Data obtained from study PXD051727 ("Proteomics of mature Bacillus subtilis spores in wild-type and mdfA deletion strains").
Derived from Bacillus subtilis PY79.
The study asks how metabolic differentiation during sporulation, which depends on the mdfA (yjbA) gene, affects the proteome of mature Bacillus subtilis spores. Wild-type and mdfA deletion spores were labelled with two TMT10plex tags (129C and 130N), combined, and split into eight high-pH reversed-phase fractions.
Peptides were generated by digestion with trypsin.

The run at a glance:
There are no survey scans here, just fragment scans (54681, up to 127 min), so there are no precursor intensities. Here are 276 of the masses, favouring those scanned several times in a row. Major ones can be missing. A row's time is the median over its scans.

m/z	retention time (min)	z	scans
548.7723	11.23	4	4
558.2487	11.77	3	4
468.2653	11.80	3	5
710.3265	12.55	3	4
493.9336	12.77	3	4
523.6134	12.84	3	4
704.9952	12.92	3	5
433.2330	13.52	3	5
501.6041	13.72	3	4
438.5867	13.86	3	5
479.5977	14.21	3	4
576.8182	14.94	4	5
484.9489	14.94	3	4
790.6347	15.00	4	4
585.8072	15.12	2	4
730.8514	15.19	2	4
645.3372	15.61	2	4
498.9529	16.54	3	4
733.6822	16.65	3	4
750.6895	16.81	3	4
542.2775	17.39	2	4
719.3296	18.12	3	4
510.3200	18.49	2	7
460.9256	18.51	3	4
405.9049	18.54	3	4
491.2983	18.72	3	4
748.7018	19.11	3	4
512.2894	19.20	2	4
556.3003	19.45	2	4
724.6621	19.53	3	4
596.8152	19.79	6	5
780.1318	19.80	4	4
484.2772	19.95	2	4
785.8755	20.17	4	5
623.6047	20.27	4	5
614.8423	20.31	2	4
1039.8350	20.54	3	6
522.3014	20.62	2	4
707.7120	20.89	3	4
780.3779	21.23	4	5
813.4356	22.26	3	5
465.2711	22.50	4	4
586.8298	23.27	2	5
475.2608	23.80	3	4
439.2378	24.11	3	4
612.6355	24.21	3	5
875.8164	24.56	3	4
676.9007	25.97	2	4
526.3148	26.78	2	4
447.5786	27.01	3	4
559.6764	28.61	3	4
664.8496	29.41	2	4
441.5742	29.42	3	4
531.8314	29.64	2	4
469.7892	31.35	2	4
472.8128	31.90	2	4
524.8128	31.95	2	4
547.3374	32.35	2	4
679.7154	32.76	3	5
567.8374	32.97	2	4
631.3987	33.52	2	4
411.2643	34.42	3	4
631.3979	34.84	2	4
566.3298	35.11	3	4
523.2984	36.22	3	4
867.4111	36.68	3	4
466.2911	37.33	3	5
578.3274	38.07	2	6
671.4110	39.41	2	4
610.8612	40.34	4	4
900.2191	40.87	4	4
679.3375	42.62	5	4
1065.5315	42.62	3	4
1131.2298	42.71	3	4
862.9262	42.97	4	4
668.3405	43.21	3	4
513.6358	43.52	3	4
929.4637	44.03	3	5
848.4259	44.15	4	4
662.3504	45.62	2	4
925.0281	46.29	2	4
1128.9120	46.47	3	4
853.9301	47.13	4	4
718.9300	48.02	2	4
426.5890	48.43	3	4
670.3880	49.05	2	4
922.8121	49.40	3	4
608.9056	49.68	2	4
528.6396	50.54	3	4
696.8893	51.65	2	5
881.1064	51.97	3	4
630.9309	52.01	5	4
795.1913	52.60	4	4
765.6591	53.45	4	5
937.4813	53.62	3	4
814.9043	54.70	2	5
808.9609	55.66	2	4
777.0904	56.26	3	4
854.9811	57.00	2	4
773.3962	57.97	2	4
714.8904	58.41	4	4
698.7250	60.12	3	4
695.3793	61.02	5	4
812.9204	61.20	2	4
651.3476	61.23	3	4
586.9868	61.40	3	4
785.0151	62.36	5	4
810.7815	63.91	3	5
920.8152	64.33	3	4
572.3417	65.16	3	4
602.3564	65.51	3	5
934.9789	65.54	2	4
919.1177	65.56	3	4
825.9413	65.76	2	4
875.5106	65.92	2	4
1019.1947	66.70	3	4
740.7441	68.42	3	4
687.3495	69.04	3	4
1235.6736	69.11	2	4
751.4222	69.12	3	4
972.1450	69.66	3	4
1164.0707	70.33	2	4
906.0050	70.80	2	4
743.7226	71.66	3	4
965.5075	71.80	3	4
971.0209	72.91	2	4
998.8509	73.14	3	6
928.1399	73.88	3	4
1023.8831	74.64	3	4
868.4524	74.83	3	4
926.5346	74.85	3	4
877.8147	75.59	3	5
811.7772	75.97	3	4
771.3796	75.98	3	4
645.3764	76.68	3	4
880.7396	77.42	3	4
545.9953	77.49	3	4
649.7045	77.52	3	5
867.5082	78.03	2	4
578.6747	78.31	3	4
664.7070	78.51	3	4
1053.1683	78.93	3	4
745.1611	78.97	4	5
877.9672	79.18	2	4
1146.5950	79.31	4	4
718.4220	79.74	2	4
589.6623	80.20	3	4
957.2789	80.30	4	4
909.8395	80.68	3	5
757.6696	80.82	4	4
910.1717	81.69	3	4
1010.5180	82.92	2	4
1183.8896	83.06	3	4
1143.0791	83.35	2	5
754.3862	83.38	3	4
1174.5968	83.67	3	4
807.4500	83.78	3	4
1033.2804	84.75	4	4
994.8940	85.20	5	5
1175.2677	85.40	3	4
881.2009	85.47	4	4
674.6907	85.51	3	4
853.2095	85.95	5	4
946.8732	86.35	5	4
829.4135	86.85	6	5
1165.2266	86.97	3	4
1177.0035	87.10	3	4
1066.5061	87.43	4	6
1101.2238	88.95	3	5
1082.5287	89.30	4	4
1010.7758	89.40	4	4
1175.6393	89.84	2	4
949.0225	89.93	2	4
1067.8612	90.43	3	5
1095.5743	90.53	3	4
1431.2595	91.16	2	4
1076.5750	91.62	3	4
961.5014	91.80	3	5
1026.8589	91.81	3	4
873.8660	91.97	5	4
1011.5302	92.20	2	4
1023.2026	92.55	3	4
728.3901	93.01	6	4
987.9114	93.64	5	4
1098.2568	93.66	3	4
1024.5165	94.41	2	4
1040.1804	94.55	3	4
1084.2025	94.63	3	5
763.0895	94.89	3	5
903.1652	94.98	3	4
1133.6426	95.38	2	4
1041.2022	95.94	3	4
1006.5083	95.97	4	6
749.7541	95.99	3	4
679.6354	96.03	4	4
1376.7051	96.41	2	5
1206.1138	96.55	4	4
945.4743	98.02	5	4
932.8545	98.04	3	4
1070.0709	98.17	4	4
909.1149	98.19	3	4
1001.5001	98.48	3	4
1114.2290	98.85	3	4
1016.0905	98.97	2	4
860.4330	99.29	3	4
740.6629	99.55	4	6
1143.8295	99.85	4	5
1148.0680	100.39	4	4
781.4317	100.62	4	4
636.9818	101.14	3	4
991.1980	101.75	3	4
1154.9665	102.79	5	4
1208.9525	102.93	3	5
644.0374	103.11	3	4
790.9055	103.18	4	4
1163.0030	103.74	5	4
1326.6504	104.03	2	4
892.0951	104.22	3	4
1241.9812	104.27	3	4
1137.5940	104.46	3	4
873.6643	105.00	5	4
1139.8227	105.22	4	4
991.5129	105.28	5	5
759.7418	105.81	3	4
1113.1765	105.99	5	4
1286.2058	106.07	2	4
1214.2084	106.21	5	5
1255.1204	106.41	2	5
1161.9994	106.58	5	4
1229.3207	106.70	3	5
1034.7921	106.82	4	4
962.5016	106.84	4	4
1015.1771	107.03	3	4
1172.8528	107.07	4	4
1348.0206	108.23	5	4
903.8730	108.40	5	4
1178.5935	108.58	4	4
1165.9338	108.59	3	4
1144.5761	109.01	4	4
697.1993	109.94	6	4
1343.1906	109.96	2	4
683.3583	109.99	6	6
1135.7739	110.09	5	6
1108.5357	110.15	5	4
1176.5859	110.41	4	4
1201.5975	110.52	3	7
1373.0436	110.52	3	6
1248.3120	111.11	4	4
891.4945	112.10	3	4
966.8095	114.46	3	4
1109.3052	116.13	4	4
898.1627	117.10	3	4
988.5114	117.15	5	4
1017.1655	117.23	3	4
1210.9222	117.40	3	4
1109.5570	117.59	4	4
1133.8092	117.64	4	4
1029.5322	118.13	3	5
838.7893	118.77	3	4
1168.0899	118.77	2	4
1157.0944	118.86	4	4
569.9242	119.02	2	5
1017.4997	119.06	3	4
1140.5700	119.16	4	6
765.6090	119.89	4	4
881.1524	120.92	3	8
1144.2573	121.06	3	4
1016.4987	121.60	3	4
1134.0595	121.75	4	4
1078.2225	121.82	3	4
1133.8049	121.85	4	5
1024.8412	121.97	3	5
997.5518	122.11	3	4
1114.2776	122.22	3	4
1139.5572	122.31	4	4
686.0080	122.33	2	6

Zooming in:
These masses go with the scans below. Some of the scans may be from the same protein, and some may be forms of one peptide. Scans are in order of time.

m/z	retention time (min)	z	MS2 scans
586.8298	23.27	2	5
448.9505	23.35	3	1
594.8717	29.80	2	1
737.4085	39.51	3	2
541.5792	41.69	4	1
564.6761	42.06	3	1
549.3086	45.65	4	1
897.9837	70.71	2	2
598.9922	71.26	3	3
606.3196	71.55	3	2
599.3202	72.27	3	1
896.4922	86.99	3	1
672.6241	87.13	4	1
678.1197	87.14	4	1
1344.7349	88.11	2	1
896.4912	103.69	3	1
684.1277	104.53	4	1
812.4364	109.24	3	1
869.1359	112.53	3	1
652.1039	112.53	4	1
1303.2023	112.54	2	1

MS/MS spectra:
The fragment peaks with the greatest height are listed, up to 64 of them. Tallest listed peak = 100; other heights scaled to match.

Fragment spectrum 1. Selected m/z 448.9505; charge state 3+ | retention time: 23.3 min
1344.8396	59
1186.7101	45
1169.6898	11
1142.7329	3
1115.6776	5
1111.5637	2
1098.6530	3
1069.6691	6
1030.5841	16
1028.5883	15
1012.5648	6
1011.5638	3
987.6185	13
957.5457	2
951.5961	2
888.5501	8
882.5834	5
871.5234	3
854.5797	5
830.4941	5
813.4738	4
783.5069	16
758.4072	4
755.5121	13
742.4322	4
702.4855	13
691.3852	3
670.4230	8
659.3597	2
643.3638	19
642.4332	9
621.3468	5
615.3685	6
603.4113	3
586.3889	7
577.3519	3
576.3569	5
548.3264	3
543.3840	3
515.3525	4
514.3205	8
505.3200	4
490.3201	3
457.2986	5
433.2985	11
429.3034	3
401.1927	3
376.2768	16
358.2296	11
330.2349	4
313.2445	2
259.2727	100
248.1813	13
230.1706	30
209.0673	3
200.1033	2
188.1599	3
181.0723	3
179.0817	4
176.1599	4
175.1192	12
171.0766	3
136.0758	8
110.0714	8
Explained peaks:
- 175.1192: y1 +R
- 603.4113: y3 +AK[TMT6plex]
- 702.4855: y4 +V
- 888.5501: y6 +GE
- 987.6185: y7 +V
- 358.2296: b1 +[TMT6plex]-Q
- 457.2986: b2 +V
- 514.3205: b3 +G
- 643.3638: b4 +E
- 742.4322: b5 +V
- 813.4738: b6 +A
- 515.3525: y2-NH3
- 586.3889: y3-NH3
- 871.5234: y6-NH3
- 577.3519: b7-NH3^2
- 330.2349: a1
- 429.3034: a2
- 615.3685: a4
- 1344.8396: prec
- 230.1706: tag ion
Match: [TMT6plex]-QVGEVAK[TMT6plex]R
Match confidence: confident
Lower-ranked matches: none close
From: Chaperone protein DnaK (dnaK, P17820)

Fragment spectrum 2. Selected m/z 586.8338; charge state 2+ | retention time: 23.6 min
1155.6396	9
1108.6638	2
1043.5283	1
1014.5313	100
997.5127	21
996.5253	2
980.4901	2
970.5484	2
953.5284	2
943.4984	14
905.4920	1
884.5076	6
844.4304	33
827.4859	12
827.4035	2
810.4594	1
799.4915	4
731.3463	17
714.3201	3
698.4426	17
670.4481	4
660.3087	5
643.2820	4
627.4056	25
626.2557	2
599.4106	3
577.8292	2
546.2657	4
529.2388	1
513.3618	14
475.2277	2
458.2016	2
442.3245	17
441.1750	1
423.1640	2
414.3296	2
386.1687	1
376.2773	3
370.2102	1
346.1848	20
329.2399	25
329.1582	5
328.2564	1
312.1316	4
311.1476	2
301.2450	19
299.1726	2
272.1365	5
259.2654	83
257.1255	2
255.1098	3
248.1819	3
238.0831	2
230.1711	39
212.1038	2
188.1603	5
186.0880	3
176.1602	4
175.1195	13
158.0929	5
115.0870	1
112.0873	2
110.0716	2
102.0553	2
Explained peaks:
- 175.1195: y1 +R
- 346.1848: y3 +GN
- 475.2277: y4 +E
- 546.2657: y5 +A
- 660.3087: y6 +N
- 731.3463: y7 +A
- 844.4304: y8 +I
- 329.2399: b1 +[TMT6plex]-V
- 442.3245: b2 +I
- 513.3618: b3 +A
- 627.4056: b4 +N
- 698.4426: b5 +A
- 827.4859: b6 +E
- 884.5076: b7 +G
- 158.0929: y1-NH3
- 272.1365: y2-NH3
- 329.1582: y3-NH3
- 458.2016: y4-NH3
- 529.2388: y5-NH3
- 643.2820: y6-NH3
- 714.3201: y7-NH3
- 827.4035: y8-NH3
- 810.4594: b6-NH3
- 301.2450: a1
- 414.3296: a2
- 599.4106: a4
- 670.4481: a5
- 799.4915: a6
- 577.8292: prec-H2O^2
- 186.0880: internal-AN
- 257.1255: internal-ANA
- 299.1726: internal-IAN
- 370.2102: internal-IANA
- 386.1687: internal-ANAE
- 102.0553: immonium E
- 112.0873: immonium R-NH3
- 230.1711: tag ion
Match: [TMT6plex]-VIANAEGNR
Match confidence: confident
Lower-ranked matches: none close
From: Chaperone protein DnaK (dnaK, P17820)

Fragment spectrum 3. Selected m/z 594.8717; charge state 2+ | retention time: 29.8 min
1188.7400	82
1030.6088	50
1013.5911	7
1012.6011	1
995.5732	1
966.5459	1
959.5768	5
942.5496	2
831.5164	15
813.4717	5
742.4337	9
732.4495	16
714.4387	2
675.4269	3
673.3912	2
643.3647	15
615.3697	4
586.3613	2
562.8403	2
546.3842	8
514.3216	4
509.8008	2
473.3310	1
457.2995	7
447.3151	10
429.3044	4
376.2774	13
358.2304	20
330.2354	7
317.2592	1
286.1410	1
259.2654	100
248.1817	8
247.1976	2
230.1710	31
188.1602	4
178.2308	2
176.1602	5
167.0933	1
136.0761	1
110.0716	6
Compared with scan 1, this peptide measures about 156.10 Da lighter. Shared peaks include scan 1's b1, b2, b3, b4, b5 and b6. Shifted by that mass: scan 1's y3 to 447.3151 (y2 here), y4 to 546.3842 (y3 here), y6 to 732.4495 (y5 here), y7 to 831.5164 (y6 here).
Explained peaks:
- 376.2774: y1 +K[TMT6plex]
- 447.3151: y2 +A
- 546.3842: y3 +V
- 675.4269: y4 +E
- 732.4495: y5 +G
- 831.5164: y6 +V
- 358.2304: b1 +[TMT6plex]-Q
- 457.2995: b2 +V
- 514.3216: b3 +G
- 643.3647: b4 +E
- 742.4337: b5 +V
- 813.4717: b6 +A
- 714.4387: y5-H2O
- 330.2354: a1
- 429.3044: a2
- 615.3697: a4
- 586.3613: prec-NH3^2
- 1188.7400: prec
- 286.1410: internal-VGE
- 230.1710: tag ion
Match: [TMT6plex]-QVGEVAK[TMT6plex]
Match confidence: confident
Lower-ranked matches: none close
From: Chaperone protein DnaK (dnaK, P17820)

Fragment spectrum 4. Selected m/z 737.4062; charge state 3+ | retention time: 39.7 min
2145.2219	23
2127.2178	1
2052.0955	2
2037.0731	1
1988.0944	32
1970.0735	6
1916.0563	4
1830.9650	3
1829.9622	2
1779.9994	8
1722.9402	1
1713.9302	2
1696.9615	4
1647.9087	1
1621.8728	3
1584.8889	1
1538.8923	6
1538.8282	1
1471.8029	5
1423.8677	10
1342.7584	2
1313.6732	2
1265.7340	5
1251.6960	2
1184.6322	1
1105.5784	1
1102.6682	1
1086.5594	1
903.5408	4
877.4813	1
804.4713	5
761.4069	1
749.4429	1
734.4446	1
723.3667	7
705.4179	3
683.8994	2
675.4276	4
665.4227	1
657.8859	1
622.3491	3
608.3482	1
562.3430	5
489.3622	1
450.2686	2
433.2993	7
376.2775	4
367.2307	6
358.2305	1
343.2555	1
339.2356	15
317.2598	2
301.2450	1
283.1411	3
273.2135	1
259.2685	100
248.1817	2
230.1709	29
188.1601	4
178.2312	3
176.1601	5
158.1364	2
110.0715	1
Explained peaks:
- 376.2775: y1 +K[TMT6plex]
- 433.2993: y2 +G
- 562.3430: y3 +E
- 675.4276: y4 +I
- 804.4713: y5 +E
- 903.5408: y6 +V
- 1423.8677: y8 +YK[TMT6plex]
- 1538.8923: y9 +D
- 1696.9615: y11 +GT
- 367.2307: b1 +[TMT6plex]-H
- 1779.9994: y12-CH4SO
- 450.2686: b2-CH4SO
- 723.3667: b5-CH4SO
- 1342.7584: b8-CH4SO
- 1471.8029: b9-CH4SO
- 1584.8889: b10-CH4SO
- 1713.9302: b11-CH4SO
- 339.2356: a1
- 110.0715: immonium H
- 230.1709: tag ion
Match: [TMT6plex]-HM[Oxidation]GTDYK[TMT6plex]VEIEGK[TMT6plex]
Match confidence: confident
Lower-ranked matches: none close
From: Chaperone protein DnaK (dnaK, P17820)

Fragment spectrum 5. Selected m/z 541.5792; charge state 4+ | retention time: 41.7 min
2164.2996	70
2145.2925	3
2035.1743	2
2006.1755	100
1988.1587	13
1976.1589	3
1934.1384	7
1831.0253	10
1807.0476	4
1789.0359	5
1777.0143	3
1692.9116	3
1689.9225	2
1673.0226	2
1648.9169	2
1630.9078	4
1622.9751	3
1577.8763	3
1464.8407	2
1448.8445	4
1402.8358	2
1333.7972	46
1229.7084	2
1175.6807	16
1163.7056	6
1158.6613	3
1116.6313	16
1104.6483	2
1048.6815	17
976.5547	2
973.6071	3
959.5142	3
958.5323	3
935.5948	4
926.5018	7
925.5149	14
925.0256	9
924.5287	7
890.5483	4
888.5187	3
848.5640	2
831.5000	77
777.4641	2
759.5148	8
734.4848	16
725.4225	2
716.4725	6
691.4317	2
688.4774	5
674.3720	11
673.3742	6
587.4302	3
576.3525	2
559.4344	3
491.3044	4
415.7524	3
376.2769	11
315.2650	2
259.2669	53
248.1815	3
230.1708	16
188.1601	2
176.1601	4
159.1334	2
Explained peaks:
- 376.2769: y1 +K[TMT6plex]
- 491.3044: y2 +D
- 848.5640: y3 +K[TMT6plex]
- 935.5948: y4 +S
- 1048.6815: y5 +L
- 1163.7056: y6 +D
- 587.4302: b1 +[TMT6plex]-K[TMT6plex]
- 716.4725: b2 +E
- 1673.0226: b9
- 559.4344: a1
- 688.4774: a2
- 230.1708: tag ion
Match: [TMT6plex]-K[TMT6plex]ENGIDLSK[TMT6plex]DK[TMT6plex]
Match confidence: probable
Lower-ranked matches: none close
From: Chaperone protein DnaK (dnaK, P17820)

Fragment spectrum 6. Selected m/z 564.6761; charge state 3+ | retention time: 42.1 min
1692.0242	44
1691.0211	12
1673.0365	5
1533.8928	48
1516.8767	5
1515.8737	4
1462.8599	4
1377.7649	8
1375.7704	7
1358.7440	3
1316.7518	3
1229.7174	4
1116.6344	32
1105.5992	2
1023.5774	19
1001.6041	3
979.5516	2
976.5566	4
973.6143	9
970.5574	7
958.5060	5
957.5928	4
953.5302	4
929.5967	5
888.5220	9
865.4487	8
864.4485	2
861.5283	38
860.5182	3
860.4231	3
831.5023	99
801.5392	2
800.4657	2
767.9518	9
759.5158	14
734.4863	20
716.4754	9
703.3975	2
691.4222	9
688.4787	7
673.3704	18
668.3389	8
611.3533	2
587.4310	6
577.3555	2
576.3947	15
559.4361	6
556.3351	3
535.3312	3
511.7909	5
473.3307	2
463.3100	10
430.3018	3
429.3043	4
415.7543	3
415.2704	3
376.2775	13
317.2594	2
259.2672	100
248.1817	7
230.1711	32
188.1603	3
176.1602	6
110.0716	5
Compared with scan 5, the neutral mass is about 471.28 Da lighter. The peaks in common include scan 5's b1, b2 and y1.
Explained peaks:
- 376.2775: y1 +K[TMT6plex]
- 463.3100: y2 +S
- 576.3947: y3 +L
- 691.4222: y4 +D
- 861.5283: y6 +GI
- 976.5566: y7 +N[Deamidated]
- 1105.5992: y8 +E
- 587.4310: b1 +[TMT6plex]-K[TMT6plex]
- 716.4754: b2 +E
- 831.5023: b3 +N[Deamidated]
- 888.5220: b4 +G
- 1001.6041: b5 +I
- 1116.6344: b6 +D
- 1229.7174: b7 +L
- 1316.7518: b8 +S
- 559.4361: a1
- 688.4787: a2
- 973.6143: a5
- 1692.0242: prec
- 230.1711: tag ion
Match: [TMT6plex]-K[TMT6plex]EN[Deamidated]GIDLSK[TMT6plex]
Match confidence: confident
Lower-ranked matches: none close
From: Chaperone protein DnaK (dnaK, P17820)

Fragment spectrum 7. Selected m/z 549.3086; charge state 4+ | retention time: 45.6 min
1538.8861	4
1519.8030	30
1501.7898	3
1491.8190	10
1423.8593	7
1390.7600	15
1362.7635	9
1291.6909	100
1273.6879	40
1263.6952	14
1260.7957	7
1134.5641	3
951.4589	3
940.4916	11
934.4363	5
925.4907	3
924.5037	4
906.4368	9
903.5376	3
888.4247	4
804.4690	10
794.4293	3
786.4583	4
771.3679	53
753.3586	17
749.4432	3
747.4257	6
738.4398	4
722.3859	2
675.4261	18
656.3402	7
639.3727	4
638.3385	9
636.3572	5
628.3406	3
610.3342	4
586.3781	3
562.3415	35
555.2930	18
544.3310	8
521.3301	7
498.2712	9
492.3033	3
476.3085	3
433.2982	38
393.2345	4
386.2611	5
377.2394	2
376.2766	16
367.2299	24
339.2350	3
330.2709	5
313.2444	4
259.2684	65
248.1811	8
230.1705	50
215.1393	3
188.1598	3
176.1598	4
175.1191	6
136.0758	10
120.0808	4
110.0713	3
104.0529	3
Relative to scan 4, the neutral mass is about 15.99 Da lighter. Recurring here: that scan's y1, y2, y3, y4, y5, y6, y8 and y9.
Explained peaks:
- 376.2766: y1 +K[TMT6plex]
- 433.2982: y2 +G
- 562.3415: y3 +E
- 675.4261: y4 +I
- 804.4690: y5 +E
- 903.5376: y6 +V
- 1260.7957: y7 +K[TMT6plex]
- 1423.8593: y8 +Y
- 1538.8861: y9 +D
- 367.2299: b1 +[TMT6plex]-H
- 498.2712: b2 +M
- 555.2930: b3 +G
- 656.3402: b4 +T
- 771.3679: b5 +D
- 934.4363: b6 +Y
- 1291.6909: b7 +K[TMT6plex]
- 1390.7600: b8 +V
- 1519.8030: b9 +E
- 544.3310: y3-H2O
- 786.4583: y5-H2O
- 753.3586: b5-H2O
- 1273.6879: b7-H2O
- 1501.7898: b9-H2O
- 339.2350: a1
- 906.4368: a6
- 1263.6952: a7
- 1362.7635: a8
- 521.3301: internal-YK[TMT6plex]
- 586.3781: internal-K[TMT6plex]VE
- 636.3572: internal-DYK[TMT6plex]
- 749.4432: internal-YK[TMT6plex]VE
- 104.0529: immonium M
- 110.0713: immonium H
- 136.0758: immonium Y
- 230.1705: tag ion
Match: [TMT6plex]-HMGTDYK[TMT6plex]VEIEGK[TMT6plex]
Match confidence: confident
Lower-ranked matches: none close
From: Chaperone protein DnaK (dnaK, P17820)

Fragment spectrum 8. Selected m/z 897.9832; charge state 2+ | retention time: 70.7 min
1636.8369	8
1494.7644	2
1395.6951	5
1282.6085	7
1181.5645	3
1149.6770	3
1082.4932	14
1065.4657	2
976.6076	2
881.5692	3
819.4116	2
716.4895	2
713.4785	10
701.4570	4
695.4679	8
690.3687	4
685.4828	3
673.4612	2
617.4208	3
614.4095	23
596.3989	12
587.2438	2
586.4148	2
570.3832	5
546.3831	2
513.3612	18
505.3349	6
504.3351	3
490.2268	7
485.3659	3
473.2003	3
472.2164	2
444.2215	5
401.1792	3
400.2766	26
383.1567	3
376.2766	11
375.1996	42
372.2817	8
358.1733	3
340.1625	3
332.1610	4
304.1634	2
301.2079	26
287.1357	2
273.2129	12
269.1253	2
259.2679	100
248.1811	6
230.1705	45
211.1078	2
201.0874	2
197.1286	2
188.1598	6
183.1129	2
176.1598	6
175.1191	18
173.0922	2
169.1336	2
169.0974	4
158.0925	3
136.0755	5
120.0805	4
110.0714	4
Explained peaks:
- 175.1191: y1 +R
- 304.1634: y2 +E
- 375.1996: y3 +A
- 490.2268: y4 +D
- 1082.4932: y9
- 1181.5645: y10 +V
- 1282.6085: y11 +T
- 1395.6951: y12 +I
- 1494.7644: y13 +V
- 301.2079: b1 +[TMT6plex]-A
- 400.2766: b2 +V
- 513.3612: b3 +I
- 614.4095: b4 +T
- 713.4785: b5 +V
- 881.5692: b7 +PA
- 158.0925: y1-NH3
- 287.1357: y2-NH3
- 358.1733: y3-NH3
- 472.2164: y4-H2O
- 473.2003: y4-NH3
- 587.2438: y5-NH3
- 1065.4657: y9-NH3
- 596.3989: b4-H2O
- 695.4679: b5-H2O
- 273.2129: a1
- 372.2817: a2
- 485.3659: a3
- 586.4148: a4
- 685.4828: a5
- 169.0974: internal-PA
- 169.1336: internal-VP-CO
- 173.0922: internal-AE-CO
- 197.1286: internal-VP
- 201.0874: internal-AE
- 332.1610: internal-PAY
- 120.0805: immonium F
- 136.0755: immonium Y
- 230.1705: tag ion
Match: [TMT6plex]-AVITVPAYFNDAER
Match confidence: confident
Lower-ranked matches: none close
From: Chaperone protein DnaK (dnaK, P17820)

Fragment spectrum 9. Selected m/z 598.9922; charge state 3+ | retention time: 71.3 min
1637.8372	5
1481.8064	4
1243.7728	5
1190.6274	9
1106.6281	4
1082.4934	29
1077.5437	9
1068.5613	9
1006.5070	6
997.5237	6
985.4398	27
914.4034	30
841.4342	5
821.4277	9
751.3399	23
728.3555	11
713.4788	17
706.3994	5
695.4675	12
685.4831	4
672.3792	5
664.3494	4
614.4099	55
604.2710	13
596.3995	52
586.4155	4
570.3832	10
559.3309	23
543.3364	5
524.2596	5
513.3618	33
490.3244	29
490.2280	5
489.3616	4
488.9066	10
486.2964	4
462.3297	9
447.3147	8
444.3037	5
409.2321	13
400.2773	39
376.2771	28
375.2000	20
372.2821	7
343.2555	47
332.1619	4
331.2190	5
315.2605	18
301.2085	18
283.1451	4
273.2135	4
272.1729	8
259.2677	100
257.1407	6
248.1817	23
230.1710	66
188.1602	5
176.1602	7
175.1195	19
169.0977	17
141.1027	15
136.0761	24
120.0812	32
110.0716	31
The same neutral mass as scan 8, in a different charge state. The peaks in common include scan 8's b2, b3, b4, b5, y1, y3, y4 and y9.
Explained peaks:
- 175.1195: y1 +R
- 375.2000: y3 +AE
- 490.2280: y4 +D
- 604.2710: y5 +N
- 751.3399: y6 +F
- 914.4034: y7 +Y
- 985.4398: y8 +A
- 1082.4934: y9 +P
- 301.2085: b1 +[TMT6plex]-A
- 400.2773: b2 +V
- 513.3618: b3 +I
- 614.4099: b4 +T
- 713.4788: b5 +V
- 596.3995: b4-H2O
- 695.4675: b5-H2O
- 273.2135: a1
- 372.2821: a2
- 586.4155: a4
- 685.4831: a5
- 141.1027: internal-PA-CO
- 169.0977: internal-PA
- 332.1619: internal-PAY
- 120.0812: immonium F
- 136.0761: immonium Y
- 230.1710: tag ion
Match: [TMT6plex]-AVITVPAYFNDAER
Match confidence: confident
Lower-ranked matches: none close
From: Chaperone protein DnaK (dnaK, P17820)

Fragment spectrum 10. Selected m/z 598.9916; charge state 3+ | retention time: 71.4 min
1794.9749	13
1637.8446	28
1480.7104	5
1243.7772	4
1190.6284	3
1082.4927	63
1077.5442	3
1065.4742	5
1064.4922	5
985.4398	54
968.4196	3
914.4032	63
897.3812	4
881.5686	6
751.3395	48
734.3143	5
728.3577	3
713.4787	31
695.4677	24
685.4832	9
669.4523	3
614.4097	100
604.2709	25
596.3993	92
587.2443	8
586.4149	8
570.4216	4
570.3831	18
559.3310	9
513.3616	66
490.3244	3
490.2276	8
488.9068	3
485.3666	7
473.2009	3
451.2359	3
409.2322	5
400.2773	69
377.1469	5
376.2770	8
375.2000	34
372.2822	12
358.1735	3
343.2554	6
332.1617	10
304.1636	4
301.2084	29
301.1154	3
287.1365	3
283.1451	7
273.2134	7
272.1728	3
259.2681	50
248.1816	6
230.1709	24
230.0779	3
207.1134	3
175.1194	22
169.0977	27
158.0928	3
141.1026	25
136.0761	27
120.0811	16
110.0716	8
Same neutral mass as scan 8, at another charge. The peaks in common include scan 8's b4, b5, b7, y1, y2, y3, y4 and y9.
Explained peaks:
- 175.1194: y1 +R
- 304.1636: y2 +E
- 375.2000: y3 +A
- 490.2276: y4 +D
- 604.2709: y5 +N
- 751.3395: y6 +F
- 914.4032: y7 +Y
- 985.4398: y8 +A
- 1082.4927: y9 +P
- 301.2084: b1 +[TMT6plex]-A
- 400.2773: b2 +V
- 513.3616: b3 +I
- 614.4097: b4 +T
- 713.4787: b5 +V
- 881.5686: b7 +PA
- 158.0928: y1-NH3
- 287.1365: y2-NH3
- 358.1735: y3-NH3
- 473.2009: y4-NH3
- 587.2443: y5-NH3
- 734.3143: y6-NH3
- 897.3812: y7-NH3
- 968.4196: y8-NH3
- 1064.4922: y9-H2O
- 1065.4742: y9-NH3
- 596.3993: b4-H2O
- 695.4677: b5-H2O
- 273.2134: a1
- 372.2822: a2
- 485.3666: a3
- 586.4149: a4
- 685.4832: a5
- 1794.9749: prec
- 141.1026: internal-PA-CO
- 169.0977: internal-PA
- 230.0779: internal-ND
- 301.1154: internal-NDA
- 332.1617: internal-PAY
- 377.1469: internal-FND
- 120.0811: immonium F
- 136.0761: immonium Y
- 230.1709: tag ion
Match: [TMT6plex]-AVITVPAYFNDAER
Match confidence: confident
Lower-ranked matches: none close
From: Chaperone protein DnaK (dnaK, P17820)

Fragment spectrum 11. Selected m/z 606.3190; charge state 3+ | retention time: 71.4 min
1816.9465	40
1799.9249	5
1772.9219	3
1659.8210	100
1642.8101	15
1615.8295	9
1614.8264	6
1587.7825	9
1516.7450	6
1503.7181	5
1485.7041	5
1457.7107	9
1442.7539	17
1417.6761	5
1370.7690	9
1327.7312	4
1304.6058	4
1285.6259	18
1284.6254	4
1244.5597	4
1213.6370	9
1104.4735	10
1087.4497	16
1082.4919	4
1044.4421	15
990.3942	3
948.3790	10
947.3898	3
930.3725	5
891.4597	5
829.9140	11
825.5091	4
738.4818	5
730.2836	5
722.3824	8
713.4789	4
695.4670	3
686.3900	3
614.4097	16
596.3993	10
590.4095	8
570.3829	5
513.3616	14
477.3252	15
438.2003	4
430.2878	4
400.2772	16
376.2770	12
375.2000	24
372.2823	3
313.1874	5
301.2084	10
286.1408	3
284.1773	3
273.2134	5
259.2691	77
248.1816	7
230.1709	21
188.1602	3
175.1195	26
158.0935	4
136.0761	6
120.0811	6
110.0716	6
Compared with scan 9, the neutral mass is about 21.98 Da heavier. Recurring here: that scan's b1, b2, b3, b4, b5, y1 and y3. Shifted by that mass: that scan's y9 to 1104.4735.
Explained peaks:
- 175.1195: y1 +R
- 375.2000: y3 +AE
- 1104.4735: y9
- 1417.6761: y12 +ITV
- 1516.7450: y13 +V
- 301.2084: b1 +[TMT6plex]-A
- 400.2772: b2 +V
- 513.3616: b3 +I
- 614.4097: b4 +T
- 713.4789: b5 +V
- 1442.7539: b11
- 158.0935: y1-NH3
- 990.3942: y8-NH3
- 1087.4497: y9-NH3
- 596.3993: b4-H2O
- 695.4670: b5-H2O
- 273.2134: a1
- 372.2823: a2
- 1816.9465: prec
- 730.2836: internal-PAYFND[Cation:Na]
- 120.0811: immonium F
- 136.0761: immonium Y
- 230.1709: tag ion
Match: [TMT6plex]-AVITVPAYFNDAER with a sodium ion in place of a proton (+21.982 Da) (unlocalised)
Match confidence: probable
Lower-ranked matches: none close
From: Chaperone protein DnaK (dnaK, P17820)

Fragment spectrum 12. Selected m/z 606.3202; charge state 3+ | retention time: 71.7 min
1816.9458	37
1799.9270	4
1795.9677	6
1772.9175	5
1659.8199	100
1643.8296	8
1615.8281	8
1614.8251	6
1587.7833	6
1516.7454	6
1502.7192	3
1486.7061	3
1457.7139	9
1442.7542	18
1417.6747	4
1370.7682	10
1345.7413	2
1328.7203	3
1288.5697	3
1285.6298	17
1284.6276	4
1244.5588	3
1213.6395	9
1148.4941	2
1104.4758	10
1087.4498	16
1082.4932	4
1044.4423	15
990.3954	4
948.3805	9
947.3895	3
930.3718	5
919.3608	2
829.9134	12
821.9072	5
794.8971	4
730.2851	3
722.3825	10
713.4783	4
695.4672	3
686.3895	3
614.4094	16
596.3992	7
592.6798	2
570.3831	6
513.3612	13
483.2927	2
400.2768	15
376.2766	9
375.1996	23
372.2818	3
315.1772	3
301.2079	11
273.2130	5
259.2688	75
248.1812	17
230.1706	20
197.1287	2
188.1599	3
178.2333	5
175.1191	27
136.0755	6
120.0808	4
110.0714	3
Same precursor as scan 11 and at about the same time. Shared peaks include that scan's b4, b5, b11, y1, y3, y9, y12 and y13.
Explained peaks:
- 175.1191: y1 +R
- 375.1996: y3 +AE
- 1104.4758: y9
- 1417.6747: y12 +ITV
- 1516.7454: y13 +V
- 301.2079: b1 +[TMT6plex]-A
- 400.2768: b2 +V
- 513.3612: b3 +I
- 614.4094: b4 +T
- 713.4783: b5 +V
- 1442.7542: b11
- 919.3608: y7-NH3
- 990.3954: y8-NH3
- 1087.4498: y9-NH3
- 596.3992: b4-H2O
- 695.4672: b5-H2O
- 273.2130: a1
- 372.2818: a2
- 1816.9458: prec
- 730.2851: internal-PAYFND[Cation:Na]
- 120.0808: immonium F
- 136.0755: immonium Y
- 230.1706: tag ion
Match: [TMT6plex]-AVITVPAYFNDAER plus a sodium ion in place of a proton (+21.982 Da), site not determined
Match confidence: probable
Lower-ranked matches: none close
From: Chaperone protein DnaK (dnaK, P17820)

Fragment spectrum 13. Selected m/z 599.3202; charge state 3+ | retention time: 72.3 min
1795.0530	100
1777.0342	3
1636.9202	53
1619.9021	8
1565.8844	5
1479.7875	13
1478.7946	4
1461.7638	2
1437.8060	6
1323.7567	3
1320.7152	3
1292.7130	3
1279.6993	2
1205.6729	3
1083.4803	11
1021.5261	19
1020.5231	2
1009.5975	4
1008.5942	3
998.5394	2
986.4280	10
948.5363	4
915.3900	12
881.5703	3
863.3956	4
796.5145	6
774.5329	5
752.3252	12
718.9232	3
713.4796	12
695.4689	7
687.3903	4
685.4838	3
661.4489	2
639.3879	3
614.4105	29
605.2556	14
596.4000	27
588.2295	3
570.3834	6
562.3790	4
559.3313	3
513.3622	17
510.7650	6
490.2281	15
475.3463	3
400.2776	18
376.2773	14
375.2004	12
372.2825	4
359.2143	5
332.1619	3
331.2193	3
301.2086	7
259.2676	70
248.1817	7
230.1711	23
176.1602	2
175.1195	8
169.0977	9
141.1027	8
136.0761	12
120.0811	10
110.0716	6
Against scan 9, this peptide measures about 0.98 Da heavier. The peaks in common include scan 9's b1, b2, b3, b4, b5, y1, y3 and y4. Moved by the same mass: that scan's y5 to 605.2556, y6 to 752.3252, y7 to 915.3900, y8 to 986.4280, y9 to 1083.4803.
Explained peaks:
- 175.1195: y1 +R
- 375.2004: y3 +AE
- 490.2281: y4 +D
- 605.2556: y5 +N[Deamidated]
- 752.3252: y6 +F
- 915.3900: y7 +Y
- 986.4280: y8 +A
- 1083.4803: y9 +P
- 301.2086: b1 +[TMT6plex]-A
- 400.2776: b2 +V
- 513.3622: b3 +I
- 614.4105: b4 +T
- 713.4796: b5 +V
- 881.5703: b7 +PA
- 588.2295: y5-NH3
- 596.4000: b4-H2O
- 695.4689: b5-H2O
- 372.2825: a2
- 685.4838: a5
- 332.1619: internal-PAY
- 120.0811: immonium F
- 136.0761: immonium Y
- 230.1711: tag ion
Match: [TMT6plex]-AVITVPAYFN[Deamidated]DAER
Match confidence: confident
Lower-ranked matches: none close
From: Chaperone protein DnaK (dnaK, P17820)

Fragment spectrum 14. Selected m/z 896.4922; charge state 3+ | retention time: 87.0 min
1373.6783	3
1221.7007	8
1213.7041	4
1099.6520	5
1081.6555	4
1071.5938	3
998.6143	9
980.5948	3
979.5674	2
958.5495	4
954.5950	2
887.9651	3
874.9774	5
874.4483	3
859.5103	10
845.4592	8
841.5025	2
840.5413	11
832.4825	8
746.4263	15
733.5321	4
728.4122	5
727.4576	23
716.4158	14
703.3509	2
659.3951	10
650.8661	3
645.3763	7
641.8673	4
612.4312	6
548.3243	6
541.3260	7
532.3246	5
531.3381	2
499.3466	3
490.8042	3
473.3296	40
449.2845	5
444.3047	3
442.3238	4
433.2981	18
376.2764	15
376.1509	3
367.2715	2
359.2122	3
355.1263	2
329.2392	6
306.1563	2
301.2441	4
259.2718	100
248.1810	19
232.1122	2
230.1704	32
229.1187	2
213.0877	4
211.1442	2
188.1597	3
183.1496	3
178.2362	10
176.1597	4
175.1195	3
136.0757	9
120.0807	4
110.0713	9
Explained peaks:
- 376.2764: y1 +K[TMT6plex]
- 473.3296: y2 +P
- 659.3951: y4 +GE
- 716.4158: y5 +G
- 845.4592: y6 +E
- 958.5495: y7 +L
- 329.2392: b1 +[TMT6plex]-V
- 442.3238: b2 +I
- 499.3466: b3 +G
- 612.4312: b4 +I
- 727.4576: b5 +D
- 840.5413: b6 +L
- 998.6143: b8 +GT
- 1099.6520: b9 +T
- 1213.7041: b10 +N
- 980.5948: b8-H2O
- 1081.6555: b9-H2O
- 301.2441: a1
- 230.1704: tag ion
Match: [TMT6plex]-VIGIDLGTTNSC[Carbamidomethyl]VAVLEGGEPK[TMT6plex]
Match confidence: confident
Lower-ranked matches: none close
From: Chaperone protein DnaK (dnaK, P17820)

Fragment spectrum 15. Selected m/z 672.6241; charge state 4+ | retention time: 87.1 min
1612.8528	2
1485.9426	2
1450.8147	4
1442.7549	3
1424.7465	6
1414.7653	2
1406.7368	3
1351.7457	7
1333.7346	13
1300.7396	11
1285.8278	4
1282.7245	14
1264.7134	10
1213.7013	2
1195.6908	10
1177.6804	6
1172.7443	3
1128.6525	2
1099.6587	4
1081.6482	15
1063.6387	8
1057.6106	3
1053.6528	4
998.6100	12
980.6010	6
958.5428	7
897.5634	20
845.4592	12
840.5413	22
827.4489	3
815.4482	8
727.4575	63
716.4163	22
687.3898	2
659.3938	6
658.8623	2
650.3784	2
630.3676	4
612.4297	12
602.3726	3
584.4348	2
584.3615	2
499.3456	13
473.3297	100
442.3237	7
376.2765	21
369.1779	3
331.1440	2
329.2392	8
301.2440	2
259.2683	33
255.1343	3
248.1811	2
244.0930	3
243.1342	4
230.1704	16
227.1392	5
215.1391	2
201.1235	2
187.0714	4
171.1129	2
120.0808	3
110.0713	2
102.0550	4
The same neutral mass as scan 14, in a different charge state and at about the same time. Recurring here: scan 14's b9, b10, y1, y2, y4, y5, y6 and y7.
Explained peaks:
- 376.2765: y1 +K[TMT6plex]
- 473.3297: y2 +P
- 602.3726: y3 +E
- 659.3938: y4 +G
- 716.4163: y5 +G
- 845.4592: y6 +E
- 958.5428: y7 +L
- 1057.6106: y8 +V
- 1128.6525: y9 +A
- 329.2392: b1 +[TMT6plex]-V
- 442.3237: b2 +I
- 499.3456: b3 +G
- 612.4297: b4 +I
- 727.4575: b5 +D
- 840.5413: b6 +L
- 897.5634: b7 +G
- 998.6100: b8 +T
- 1099.6587: b9 +T
- 1213.7013: b10 +N
- 1300.7396: b11 +S
- 584.3615: y3-H2O
- 827.4489: y6-H2O
- 980.6010: b8-H2O
- 1081.6482: b9-H2O
- 1195.6908: b10-H2O
- 1282.7245: b11-H2O
- 1442.7549: b12-H2O
- 1612.8528: b14-H2O
- 301.2440: a1
- 584.4348: a4
- 171.1129: internal-IG
- 187.0714: internal-EG
- 215.1391: internal-LE-CO
- 243.1342: internal-LE
- 244.0930: internal-EGG
- 331.1440: internal-C[Carbamidomethyl]VA
- 102.0550: immonium E
- 230.1704: tag ion
Match: [TMT6plex]-VIGIDLGTTNSC[Carbamidomethyl]VAVLEGGEPK[TMT6plex]
Match confidence: confident
Lower-ranked matches: none close
From: Chaperone protein DnaK (dnaK, P17820)

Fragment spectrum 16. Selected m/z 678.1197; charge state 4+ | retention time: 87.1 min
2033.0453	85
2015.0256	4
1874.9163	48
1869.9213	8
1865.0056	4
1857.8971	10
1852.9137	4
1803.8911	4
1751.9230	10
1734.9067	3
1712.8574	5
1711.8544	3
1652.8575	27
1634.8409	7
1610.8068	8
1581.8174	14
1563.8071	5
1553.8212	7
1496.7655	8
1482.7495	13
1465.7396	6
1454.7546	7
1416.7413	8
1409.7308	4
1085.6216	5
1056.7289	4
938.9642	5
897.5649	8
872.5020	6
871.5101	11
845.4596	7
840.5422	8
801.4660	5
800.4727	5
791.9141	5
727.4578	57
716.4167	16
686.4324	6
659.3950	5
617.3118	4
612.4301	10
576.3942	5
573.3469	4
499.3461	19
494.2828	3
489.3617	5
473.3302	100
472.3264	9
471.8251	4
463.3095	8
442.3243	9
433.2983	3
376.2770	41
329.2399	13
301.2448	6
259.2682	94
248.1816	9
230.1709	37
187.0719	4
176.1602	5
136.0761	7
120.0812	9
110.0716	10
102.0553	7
Explained peaks: no ion series assigned
Match: no peptide assigned

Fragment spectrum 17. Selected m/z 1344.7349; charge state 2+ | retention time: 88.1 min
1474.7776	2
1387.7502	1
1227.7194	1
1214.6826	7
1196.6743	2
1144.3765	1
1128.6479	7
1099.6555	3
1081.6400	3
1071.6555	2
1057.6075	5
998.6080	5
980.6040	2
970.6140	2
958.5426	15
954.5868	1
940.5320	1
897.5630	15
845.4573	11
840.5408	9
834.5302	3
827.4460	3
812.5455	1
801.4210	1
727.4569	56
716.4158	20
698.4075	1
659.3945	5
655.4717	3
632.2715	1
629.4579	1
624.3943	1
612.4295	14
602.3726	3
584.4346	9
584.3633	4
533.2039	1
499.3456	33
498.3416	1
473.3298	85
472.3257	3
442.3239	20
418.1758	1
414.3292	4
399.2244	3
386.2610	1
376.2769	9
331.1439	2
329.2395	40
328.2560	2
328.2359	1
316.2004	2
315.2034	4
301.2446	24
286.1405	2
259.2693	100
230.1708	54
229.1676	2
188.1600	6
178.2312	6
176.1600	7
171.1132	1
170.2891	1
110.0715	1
Against scan 15, the neutral mass is about 0.99 Da heavier. Shared peaks include scan 15's y2, y3, y4, y5, y6, y7, y8 and y9. Moved by the same mass: that scan's b10 to 1214.6826.
Explained peaks:
- 376.2769: y1 +K[TMT6plex]
- 473.3298: y2 +P
- 602.3726: y3 +E
- 659.3945: y4 +G
- 716.4158: y5 +G
- 845.4573: y6 +E
- 958.5426: y7 +L
- 1057.6075: y8 +V
- 1128.6479: y9 +A
- 1227.7194: y10 +V
- 1387.7502: y11 +C[Carbamidomethyl]
- 1474.7776: y12 +S
- 329.2395: b1 +[TMT6plex]-V
- 442.3239: b2 +I
- 499.3456: b3 +G
- 612.4295: b4 +I
- 727.4569: b5 +D
- 840.5408: b6 +L
- 897.5630: b7 +G
- 998.6080: b8 +T
- 1099.6555: b9 +T
- 1214.6826: b10 +N[Deamidated]
- 584.3633: y3-H2O
- 698.4075: y5-H2O
- 827.4460: y6-H2O
- 940.5320: y7-H2O
- 980.6040: b8-H2O
- 1081.6400: b9-H2O
- 1196.6743: b10-H2O
- 301.2446: a1
- 414.3292: a2
- 584.4346: a4
- 812.5455: a6
- 970.6140: a8
- 171.1132: internal-IG
- 286.1405: internal-GID
- 331.1439: internal-C[Carbamidomethyl]VA
- 399.2244: internal-IGID
- 418.1758: internal-SC[Carbamidomethyl]VA
- 230.1708: tag ion
Match: [TMT6plex]-VIGIDLGTTN[Deamidated]SC[Carbamidomethyl]VAVLEGGEPK[TMT6plex]
Match confidence: probable
Lower-ranked matches: none close
From: Chaperone protein DnaK (dnaK, P17820)

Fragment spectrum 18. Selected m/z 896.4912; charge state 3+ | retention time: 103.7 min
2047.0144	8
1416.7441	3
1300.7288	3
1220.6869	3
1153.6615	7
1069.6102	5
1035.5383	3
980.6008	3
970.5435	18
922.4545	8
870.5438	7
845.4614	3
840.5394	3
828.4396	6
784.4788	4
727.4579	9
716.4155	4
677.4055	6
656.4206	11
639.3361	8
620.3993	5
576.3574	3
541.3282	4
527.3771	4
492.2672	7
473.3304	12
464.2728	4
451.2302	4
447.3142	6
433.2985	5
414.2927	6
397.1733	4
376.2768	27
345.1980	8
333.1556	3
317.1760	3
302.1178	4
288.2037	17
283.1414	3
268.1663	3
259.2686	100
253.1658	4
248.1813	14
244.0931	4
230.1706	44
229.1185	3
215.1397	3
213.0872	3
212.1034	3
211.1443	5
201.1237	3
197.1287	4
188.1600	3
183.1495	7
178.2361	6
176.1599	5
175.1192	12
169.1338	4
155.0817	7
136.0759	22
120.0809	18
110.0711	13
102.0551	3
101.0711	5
The same precursor as scan 14, but 17 min later. Recurring here: that scan's b5, b6, y1, y2, y5 and y6.
Explained peaks:
- 376.2768: y1 +K[TMT6plex]
- 473.3304: y2 +P
- 716.4155: y5 +GGE
- 845.4614: y6 +E
- 727.4579: b5
- 840.5394: b6 +L
- 1300.7288: b11
- 828.4396: y6-NH3
- 980.6008: b8-H2O
- 102.0551: immonium E
- 230.1706: tag ion
Match: [TMT6plex]-VIGIDLGTTNSC[Carbamidomethyl]VAVLEGGEPK[TMT6plex]
Match confidence: probable
Lower-ranked matches: none close
From: Chaperone protein DnaK (dnaK, P17820)

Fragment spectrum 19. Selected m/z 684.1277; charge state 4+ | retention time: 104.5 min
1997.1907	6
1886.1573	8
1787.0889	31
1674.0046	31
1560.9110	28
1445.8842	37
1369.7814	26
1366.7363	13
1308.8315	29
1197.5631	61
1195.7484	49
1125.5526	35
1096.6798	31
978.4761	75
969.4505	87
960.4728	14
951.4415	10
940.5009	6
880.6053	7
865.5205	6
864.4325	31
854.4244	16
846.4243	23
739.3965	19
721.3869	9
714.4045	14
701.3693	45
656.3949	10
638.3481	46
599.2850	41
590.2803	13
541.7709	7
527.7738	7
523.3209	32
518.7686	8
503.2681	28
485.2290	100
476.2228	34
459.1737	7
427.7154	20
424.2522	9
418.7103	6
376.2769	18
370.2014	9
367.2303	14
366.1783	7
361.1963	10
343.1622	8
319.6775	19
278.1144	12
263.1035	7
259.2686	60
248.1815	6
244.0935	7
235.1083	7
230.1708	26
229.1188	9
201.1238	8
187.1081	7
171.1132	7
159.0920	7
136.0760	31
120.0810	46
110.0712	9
Explained peaks:
- 376.2769: y1 +K[TMT6plex]
- 880.6053: y3 +FK[TMT6plex]
- 1096.6798: y5 +SE
- 1195.7484: y6 +V
- 1308.8315: y7 +L
- 1445.8842: y8 +H
- 1560.9110: y9 +D
- 1674.0046: y10 +I
- 1787.0889: y11 +I
- 1886.1573: y12 +V
- 171.1132: b2 +LG
- 343.1622: b4 +GD
- 1997.1907: y13-NH3
- 854.4244: b16-NH3^2
- 366.1783: internal-IDH
- 110.0712: immonium H
- 120.0810: immonium F
- 230.1708: tag ion
Match: LGGDDFDQVIIDHLVSEFK[TMT6plex]K[TMT6plex]
Match confidence: confident
Lower-ranked matches: none close
From: Chaperone protein DnaK (dnaK, P17820)

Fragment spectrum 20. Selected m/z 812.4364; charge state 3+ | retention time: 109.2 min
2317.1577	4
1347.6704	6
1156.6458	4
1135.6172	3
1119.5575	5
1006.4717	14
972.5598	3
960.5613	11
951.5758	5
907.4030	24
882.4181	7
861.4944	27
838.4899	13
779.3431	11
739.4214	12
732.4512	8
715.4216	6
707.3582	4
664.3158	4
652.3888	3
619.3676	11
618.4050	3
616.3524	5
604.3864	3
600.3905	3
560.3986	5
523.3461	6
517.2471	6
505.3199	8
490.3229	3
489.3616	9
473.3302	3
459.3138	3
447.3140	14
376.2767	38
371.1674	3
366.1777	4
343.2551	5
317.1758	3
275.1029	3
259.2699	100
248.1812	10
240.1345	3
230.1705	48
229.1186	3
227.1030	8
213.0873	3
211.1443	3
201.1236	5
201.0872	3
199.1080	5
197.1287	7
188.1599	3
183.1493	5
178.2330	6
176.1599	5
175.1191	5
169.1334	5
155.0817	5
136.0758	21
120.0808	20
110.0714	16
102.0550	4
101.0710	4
Explained peaks:
- 376.2767: y1 +K[TMT6plex]
- 523.3461: y2 +F
- 652.3888: y3 +E
- 739.4214: y4 +S
- 838.4899: y5 +V
- 951.5758: y6 +L
- 715.4216: y10^2
- 517.2471: b3 +[TMT6plex]-GDD
- 664.3158: b4 +F
- 779.3431: b5 +D
- 907.4030: b6 +Q
- 1006.4717: b7 +V
- 1119.5575: b8 +I
- 1347.6704: b10 +ID
- 366.1777: internal-IDH
- 101.0710: immonium Q
- 102.0550: immonium E
- 110.0714: immonium H
- 120.0808: immonium F
- 230.1705: tag ion
Match: [TMT6plex]-GDDFDQVIIDHLVSEFK[TMT6plex]
Match confidence: confident
Lower-ranked matches: none close
From: Chaperone protein DnaK (dnaK, P17820)

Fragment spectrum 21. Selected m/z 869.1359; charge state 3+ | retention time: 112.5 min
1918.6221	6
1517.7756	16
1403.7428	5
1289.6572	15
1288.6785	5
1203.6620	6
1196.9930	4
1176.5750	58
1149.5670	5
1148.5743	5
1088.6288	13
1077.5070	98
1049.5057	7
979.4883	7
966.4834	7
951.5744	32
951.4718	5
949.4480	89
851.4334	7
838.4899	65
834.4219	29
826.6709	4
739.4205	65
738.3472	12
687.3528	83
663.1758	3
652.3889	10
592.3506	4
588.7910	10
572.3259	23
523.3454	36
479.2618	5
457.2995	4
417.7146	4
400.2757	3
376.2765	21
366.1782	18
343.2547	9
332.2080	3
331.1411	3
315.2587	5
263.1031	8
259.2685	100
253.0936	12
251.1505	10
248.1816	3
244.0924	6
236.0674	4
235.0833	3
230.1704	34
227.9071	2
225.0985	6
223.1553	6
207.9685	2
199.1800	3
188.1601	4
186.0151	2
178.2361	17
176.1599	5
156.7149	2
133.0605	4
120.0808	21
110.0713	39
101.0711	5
Relative to scan 20, the neutral mass is about 170.10 Da heavier. Recurring here: scan 20's y1, y2, y3, y4, y5 and y6. Shifted by that mass: that scan's b3 to 687.3528 (b5 here), b4 to 834.4219 (b6 here), b5 to 949.4480 (b7 here), b6 to 1077.5070 (b8 here), b7 to 1176.5750 (b9 here).
Explained peaks:
- 376.2765: y1 +K[TMT6plex]
- 523.3454: y2 +F
- 652.3889: y3 +E
- 739.4205: y4 +S
- 838.4899: y5 +V
- 951.5744: y6 +L
- 1088.6288: y7 +H
- 1203.6620: y8 +D
- 343.2547: b1 +[TMT6plex]-L
- 400.2757: b2 +G
- 457.2995: b3 +G
- 572.3259: b4 +D
- 687.3528: b5 +D
- 834.4219: b6 +F
- 949.4480: b7 +D
- 1077.5070: b8 +Q
- 1176.5750: b9 +V
- 1289.6572: b10 +I
- 1517.7756: b12 +ID
- 315.2587: a1
- 1049.5057: a8
- 1148.5743: a9
- 223.1553: internal-HL-CO
- 225.0985: internal-DH-CO
- 244.0924: internal-DQ
- 251.1505: internal-HL
- 253.0936: internal-DH
- 263.1031: internal-DF
- 366.1782: internal-IDH
- 479.2618: internal-IIDH
- 101.0711: immonium Q
- 110.0713: immonium H
- 120.0808: immonium F
- 230.1704: tag ion
Match: [TMT6plex]-LGGDDFDQVIIDHLVSEFK[TMT6plex]
Match confidence: confident
Lower-ranked matches: none close
From: Chaperone protein DnaK (dnaK, P17820)

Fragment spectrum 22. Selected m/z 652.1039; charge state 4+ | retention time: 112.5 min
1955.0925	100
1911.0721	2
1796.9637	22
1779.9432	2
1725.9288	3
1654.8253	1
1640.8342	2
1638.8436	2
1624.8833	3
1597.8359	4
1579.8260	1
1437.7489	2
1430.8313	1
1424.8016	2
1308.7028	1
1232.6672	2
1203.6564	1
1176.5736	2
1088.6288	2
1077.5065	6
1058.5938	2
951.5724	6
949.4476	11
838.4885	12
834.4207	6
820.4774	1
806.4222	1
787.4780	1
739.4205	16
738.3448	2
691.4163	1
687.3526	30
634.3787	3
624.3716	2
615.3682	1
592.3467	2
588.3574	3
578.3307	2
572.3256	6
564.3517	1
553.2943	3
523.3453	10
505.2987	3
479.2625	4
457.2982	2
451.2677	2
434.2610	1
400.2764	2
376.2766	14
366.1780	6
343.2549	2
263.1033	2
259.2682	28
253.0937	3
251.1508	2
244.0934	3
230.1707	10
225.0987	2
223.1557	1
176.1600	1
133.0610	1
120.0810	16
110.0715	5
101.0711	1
Same neutral mass as scan 21, at another charge and at about the same time. Recurring here: scan 21's b9, y1, y2, y4, y5, y6, y7 and y8.
Explained peaks:
- 376.2766: y1 +K[TMT6plex]
- 523.3453: y2 +F
- 739.4205: y4 +SE
- 838.4885: y5 +V
- 951.5724: y6 +L
- 1088.6288: y7 +H
- 1203.6564: y8 +D
- 343.2549: b1 +[TMT6plex]-L
- 400.2764: b2 +G
- 457.2982: b3 +G
- 572.3256: b4 +D
- 687.3526: b5 +D
- 834.4207: b6 +F
- 949.4476: b7 +D
- 1077.5065: b8 +Q
- 1176.5736: b9 +V
- 1654.8253: b13
- 634.3787: y3-H2O
- 820.4774: y5-H2O
- 806.4222: a6
- 366.1780: internal-IDH
- 479.2625: internal-IIDH
- 101.0711: immonium Q
- 110.0715: immonium H
- 120.0810: immonium F
- 230.1707: tag ion
Match: [TMT6plex]-LGGDDFDQVIIDHLVSEFK[TMT6plex]
Match confidence: confident
Lower-ranked matches: none close
From: Chaperone protein DnaK (dnaK, P17820)

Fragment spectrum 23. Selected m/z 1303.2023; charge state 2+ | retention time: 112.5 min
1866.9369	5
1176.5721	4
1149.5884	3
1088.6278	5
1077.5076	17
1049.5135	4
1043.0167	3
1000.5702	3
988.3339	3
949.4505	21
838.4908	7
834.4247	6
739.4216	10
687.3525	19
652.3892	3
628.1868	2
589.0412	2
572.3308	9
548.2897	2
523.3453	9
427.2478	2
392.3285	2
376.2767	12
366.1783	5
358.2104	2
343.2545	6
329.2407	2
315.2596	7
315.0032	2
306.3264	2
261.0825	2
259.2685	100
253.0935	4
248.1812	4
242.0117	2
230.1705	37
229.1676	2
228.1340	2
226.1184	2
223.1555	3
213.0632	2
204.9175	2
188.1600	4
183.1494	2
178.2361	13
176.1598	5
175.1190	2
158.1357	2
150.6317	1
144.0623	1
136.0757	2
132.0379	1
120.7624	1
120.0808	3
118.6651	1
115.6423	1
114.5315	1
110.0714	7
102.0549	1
Same neutral mass as scan 22, in a different charge state and at about the same time. Shared peaks include scan 22's b7, b8, b9, y1, y2, y4, y5 and y7.
Explained peaks:
- 376.2767: y1 +K[TMT6plex]
- 523.3453: y2 +F
- 652.3892: y3 +E
- 739.4216: y4 +S
- 838.4908: y5 +V
- 1088.6278: y7 +HL
- 343.2545: b1 +[TMT6plex]-L
- 572.3308: b4 +GGD
- 687.3525: b5 +D
- 834.4247: b6 +F
- 949.4505: b7 +D
- 1077.5076: b8 +Q
- 1176.5721: b9 +V
- 315.2596: a1
- 1049.5135: a8
- 366.1783: internal-IDH
- 102.0549: immonium E
- 110.0714: immonium H
- 120.0808: immonium F
- 230.1705: tag ion
Match: [TMT6plex]-LGGDDFDQVIIDHLVSEFK[TMT6plex]
Match confidence: confident
Lower-ranked matches: none close
From: Chaperone protein DnaK (dnaK, P17820)

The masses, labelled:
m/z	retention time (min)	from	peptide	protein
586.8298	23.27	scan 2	[TMT6plex]-VIANAEGNR	dnaK
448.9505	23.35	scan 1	[TMT6plex]-QVGEVAK[TMT6plex]R	dnaK
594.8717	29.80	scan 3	[TMT6plex]-QVGEVAK[TMT6plex]	dnaK
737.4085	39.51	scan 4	[TMT6plex]-HM[Oxidation]GTDYK[TMT6plex]VEIEGK[TMT6plex]	dnaK
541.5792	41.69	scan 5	[TMT6plex]-K[TMT6plex]ENGIDLSK[TMT6plex]DK[TMT6plex]	dnaK
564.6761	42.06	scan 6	[TMT6plex]-K[TMT6plex]EN[Deamidated]GIDLSK[TMT6plex]	dnaK
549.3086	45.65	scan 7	[TMT6plex]-HMGTDYK[TMT6plex]VEIEGK[TMT6plex]	dnaK
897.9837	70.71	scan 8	[TMT6plex]-AVITVPAYFNDAER	dnaK
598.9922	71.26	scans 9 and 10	[TMT6plex]-AVITVPAYFNDAER	dnaK
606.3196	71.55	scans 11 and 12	[TMT6plex]-AVITVPAYFNDAER, carrying a sodium ion in place of a proton (+21.982 Da) at an undetermined site	dnaK
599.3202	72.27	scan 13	[TMT6plex]-AVITVPAYFN[Deamidated]DAER	dnaK
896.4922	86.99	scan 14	[TMT6plex]-VIGIDLGTTNSC[Carbamidomethyl]VAVLEGGEPK[TMT6plex]	dnaK
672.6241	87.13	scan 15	[TMT6plex]-VIGIDLGTTNSC[Carbamidomethyl]VAVLEGGEPK[TMT6plex]	dnaK
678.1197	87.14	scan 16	unknown	-
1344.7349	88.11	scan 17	[TMT6plex]-VIGIDLGTTN[Deamidated]SC[Carbamidomethyl]VAVLEGGEPK[TMT6plex]	dnaK
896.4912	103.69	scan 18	[TMT6plex]-VIGIDLGTTNSC[Carbamidomethyl]VAVLEGGEPK[TMT6plex]	dnaK
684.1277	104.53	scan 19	LGGDDFDQVIIDHLVSEFK[TMT6plex]K[TMT6plex]	dnaK
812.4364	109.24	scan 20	[TMT6plex]-GDDFDQVIIDHLVSEFK[TMT6plex]	dnaK
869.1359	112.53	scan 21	[TMT6plex]-LGGDDFDQVIIDHLVSEFK[TMT6plex]	dnaK
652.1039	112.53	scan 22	[TMT6plex]-LGGDDFDQVIIDHLVSEFK[TMT6plex]	dnaK
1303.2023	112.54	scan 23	[TMT6plex]-LGGDDFDQVIIDHLVSEFK[TMT6plex]	dnaK

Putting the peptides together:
- Scans 1, 2, 3, 4, 5, 6, 7, 8, 9, 10, 11, 12, 13, 14, 15, 17, 18, 19, 20, 21, 22 and 23: 11 peptides of Chaperone protein DnaK (dnaK, P17820). These scans cover residues 4-34, 48-55, 70-82, 112-125 and 197-226 of its 611 residues.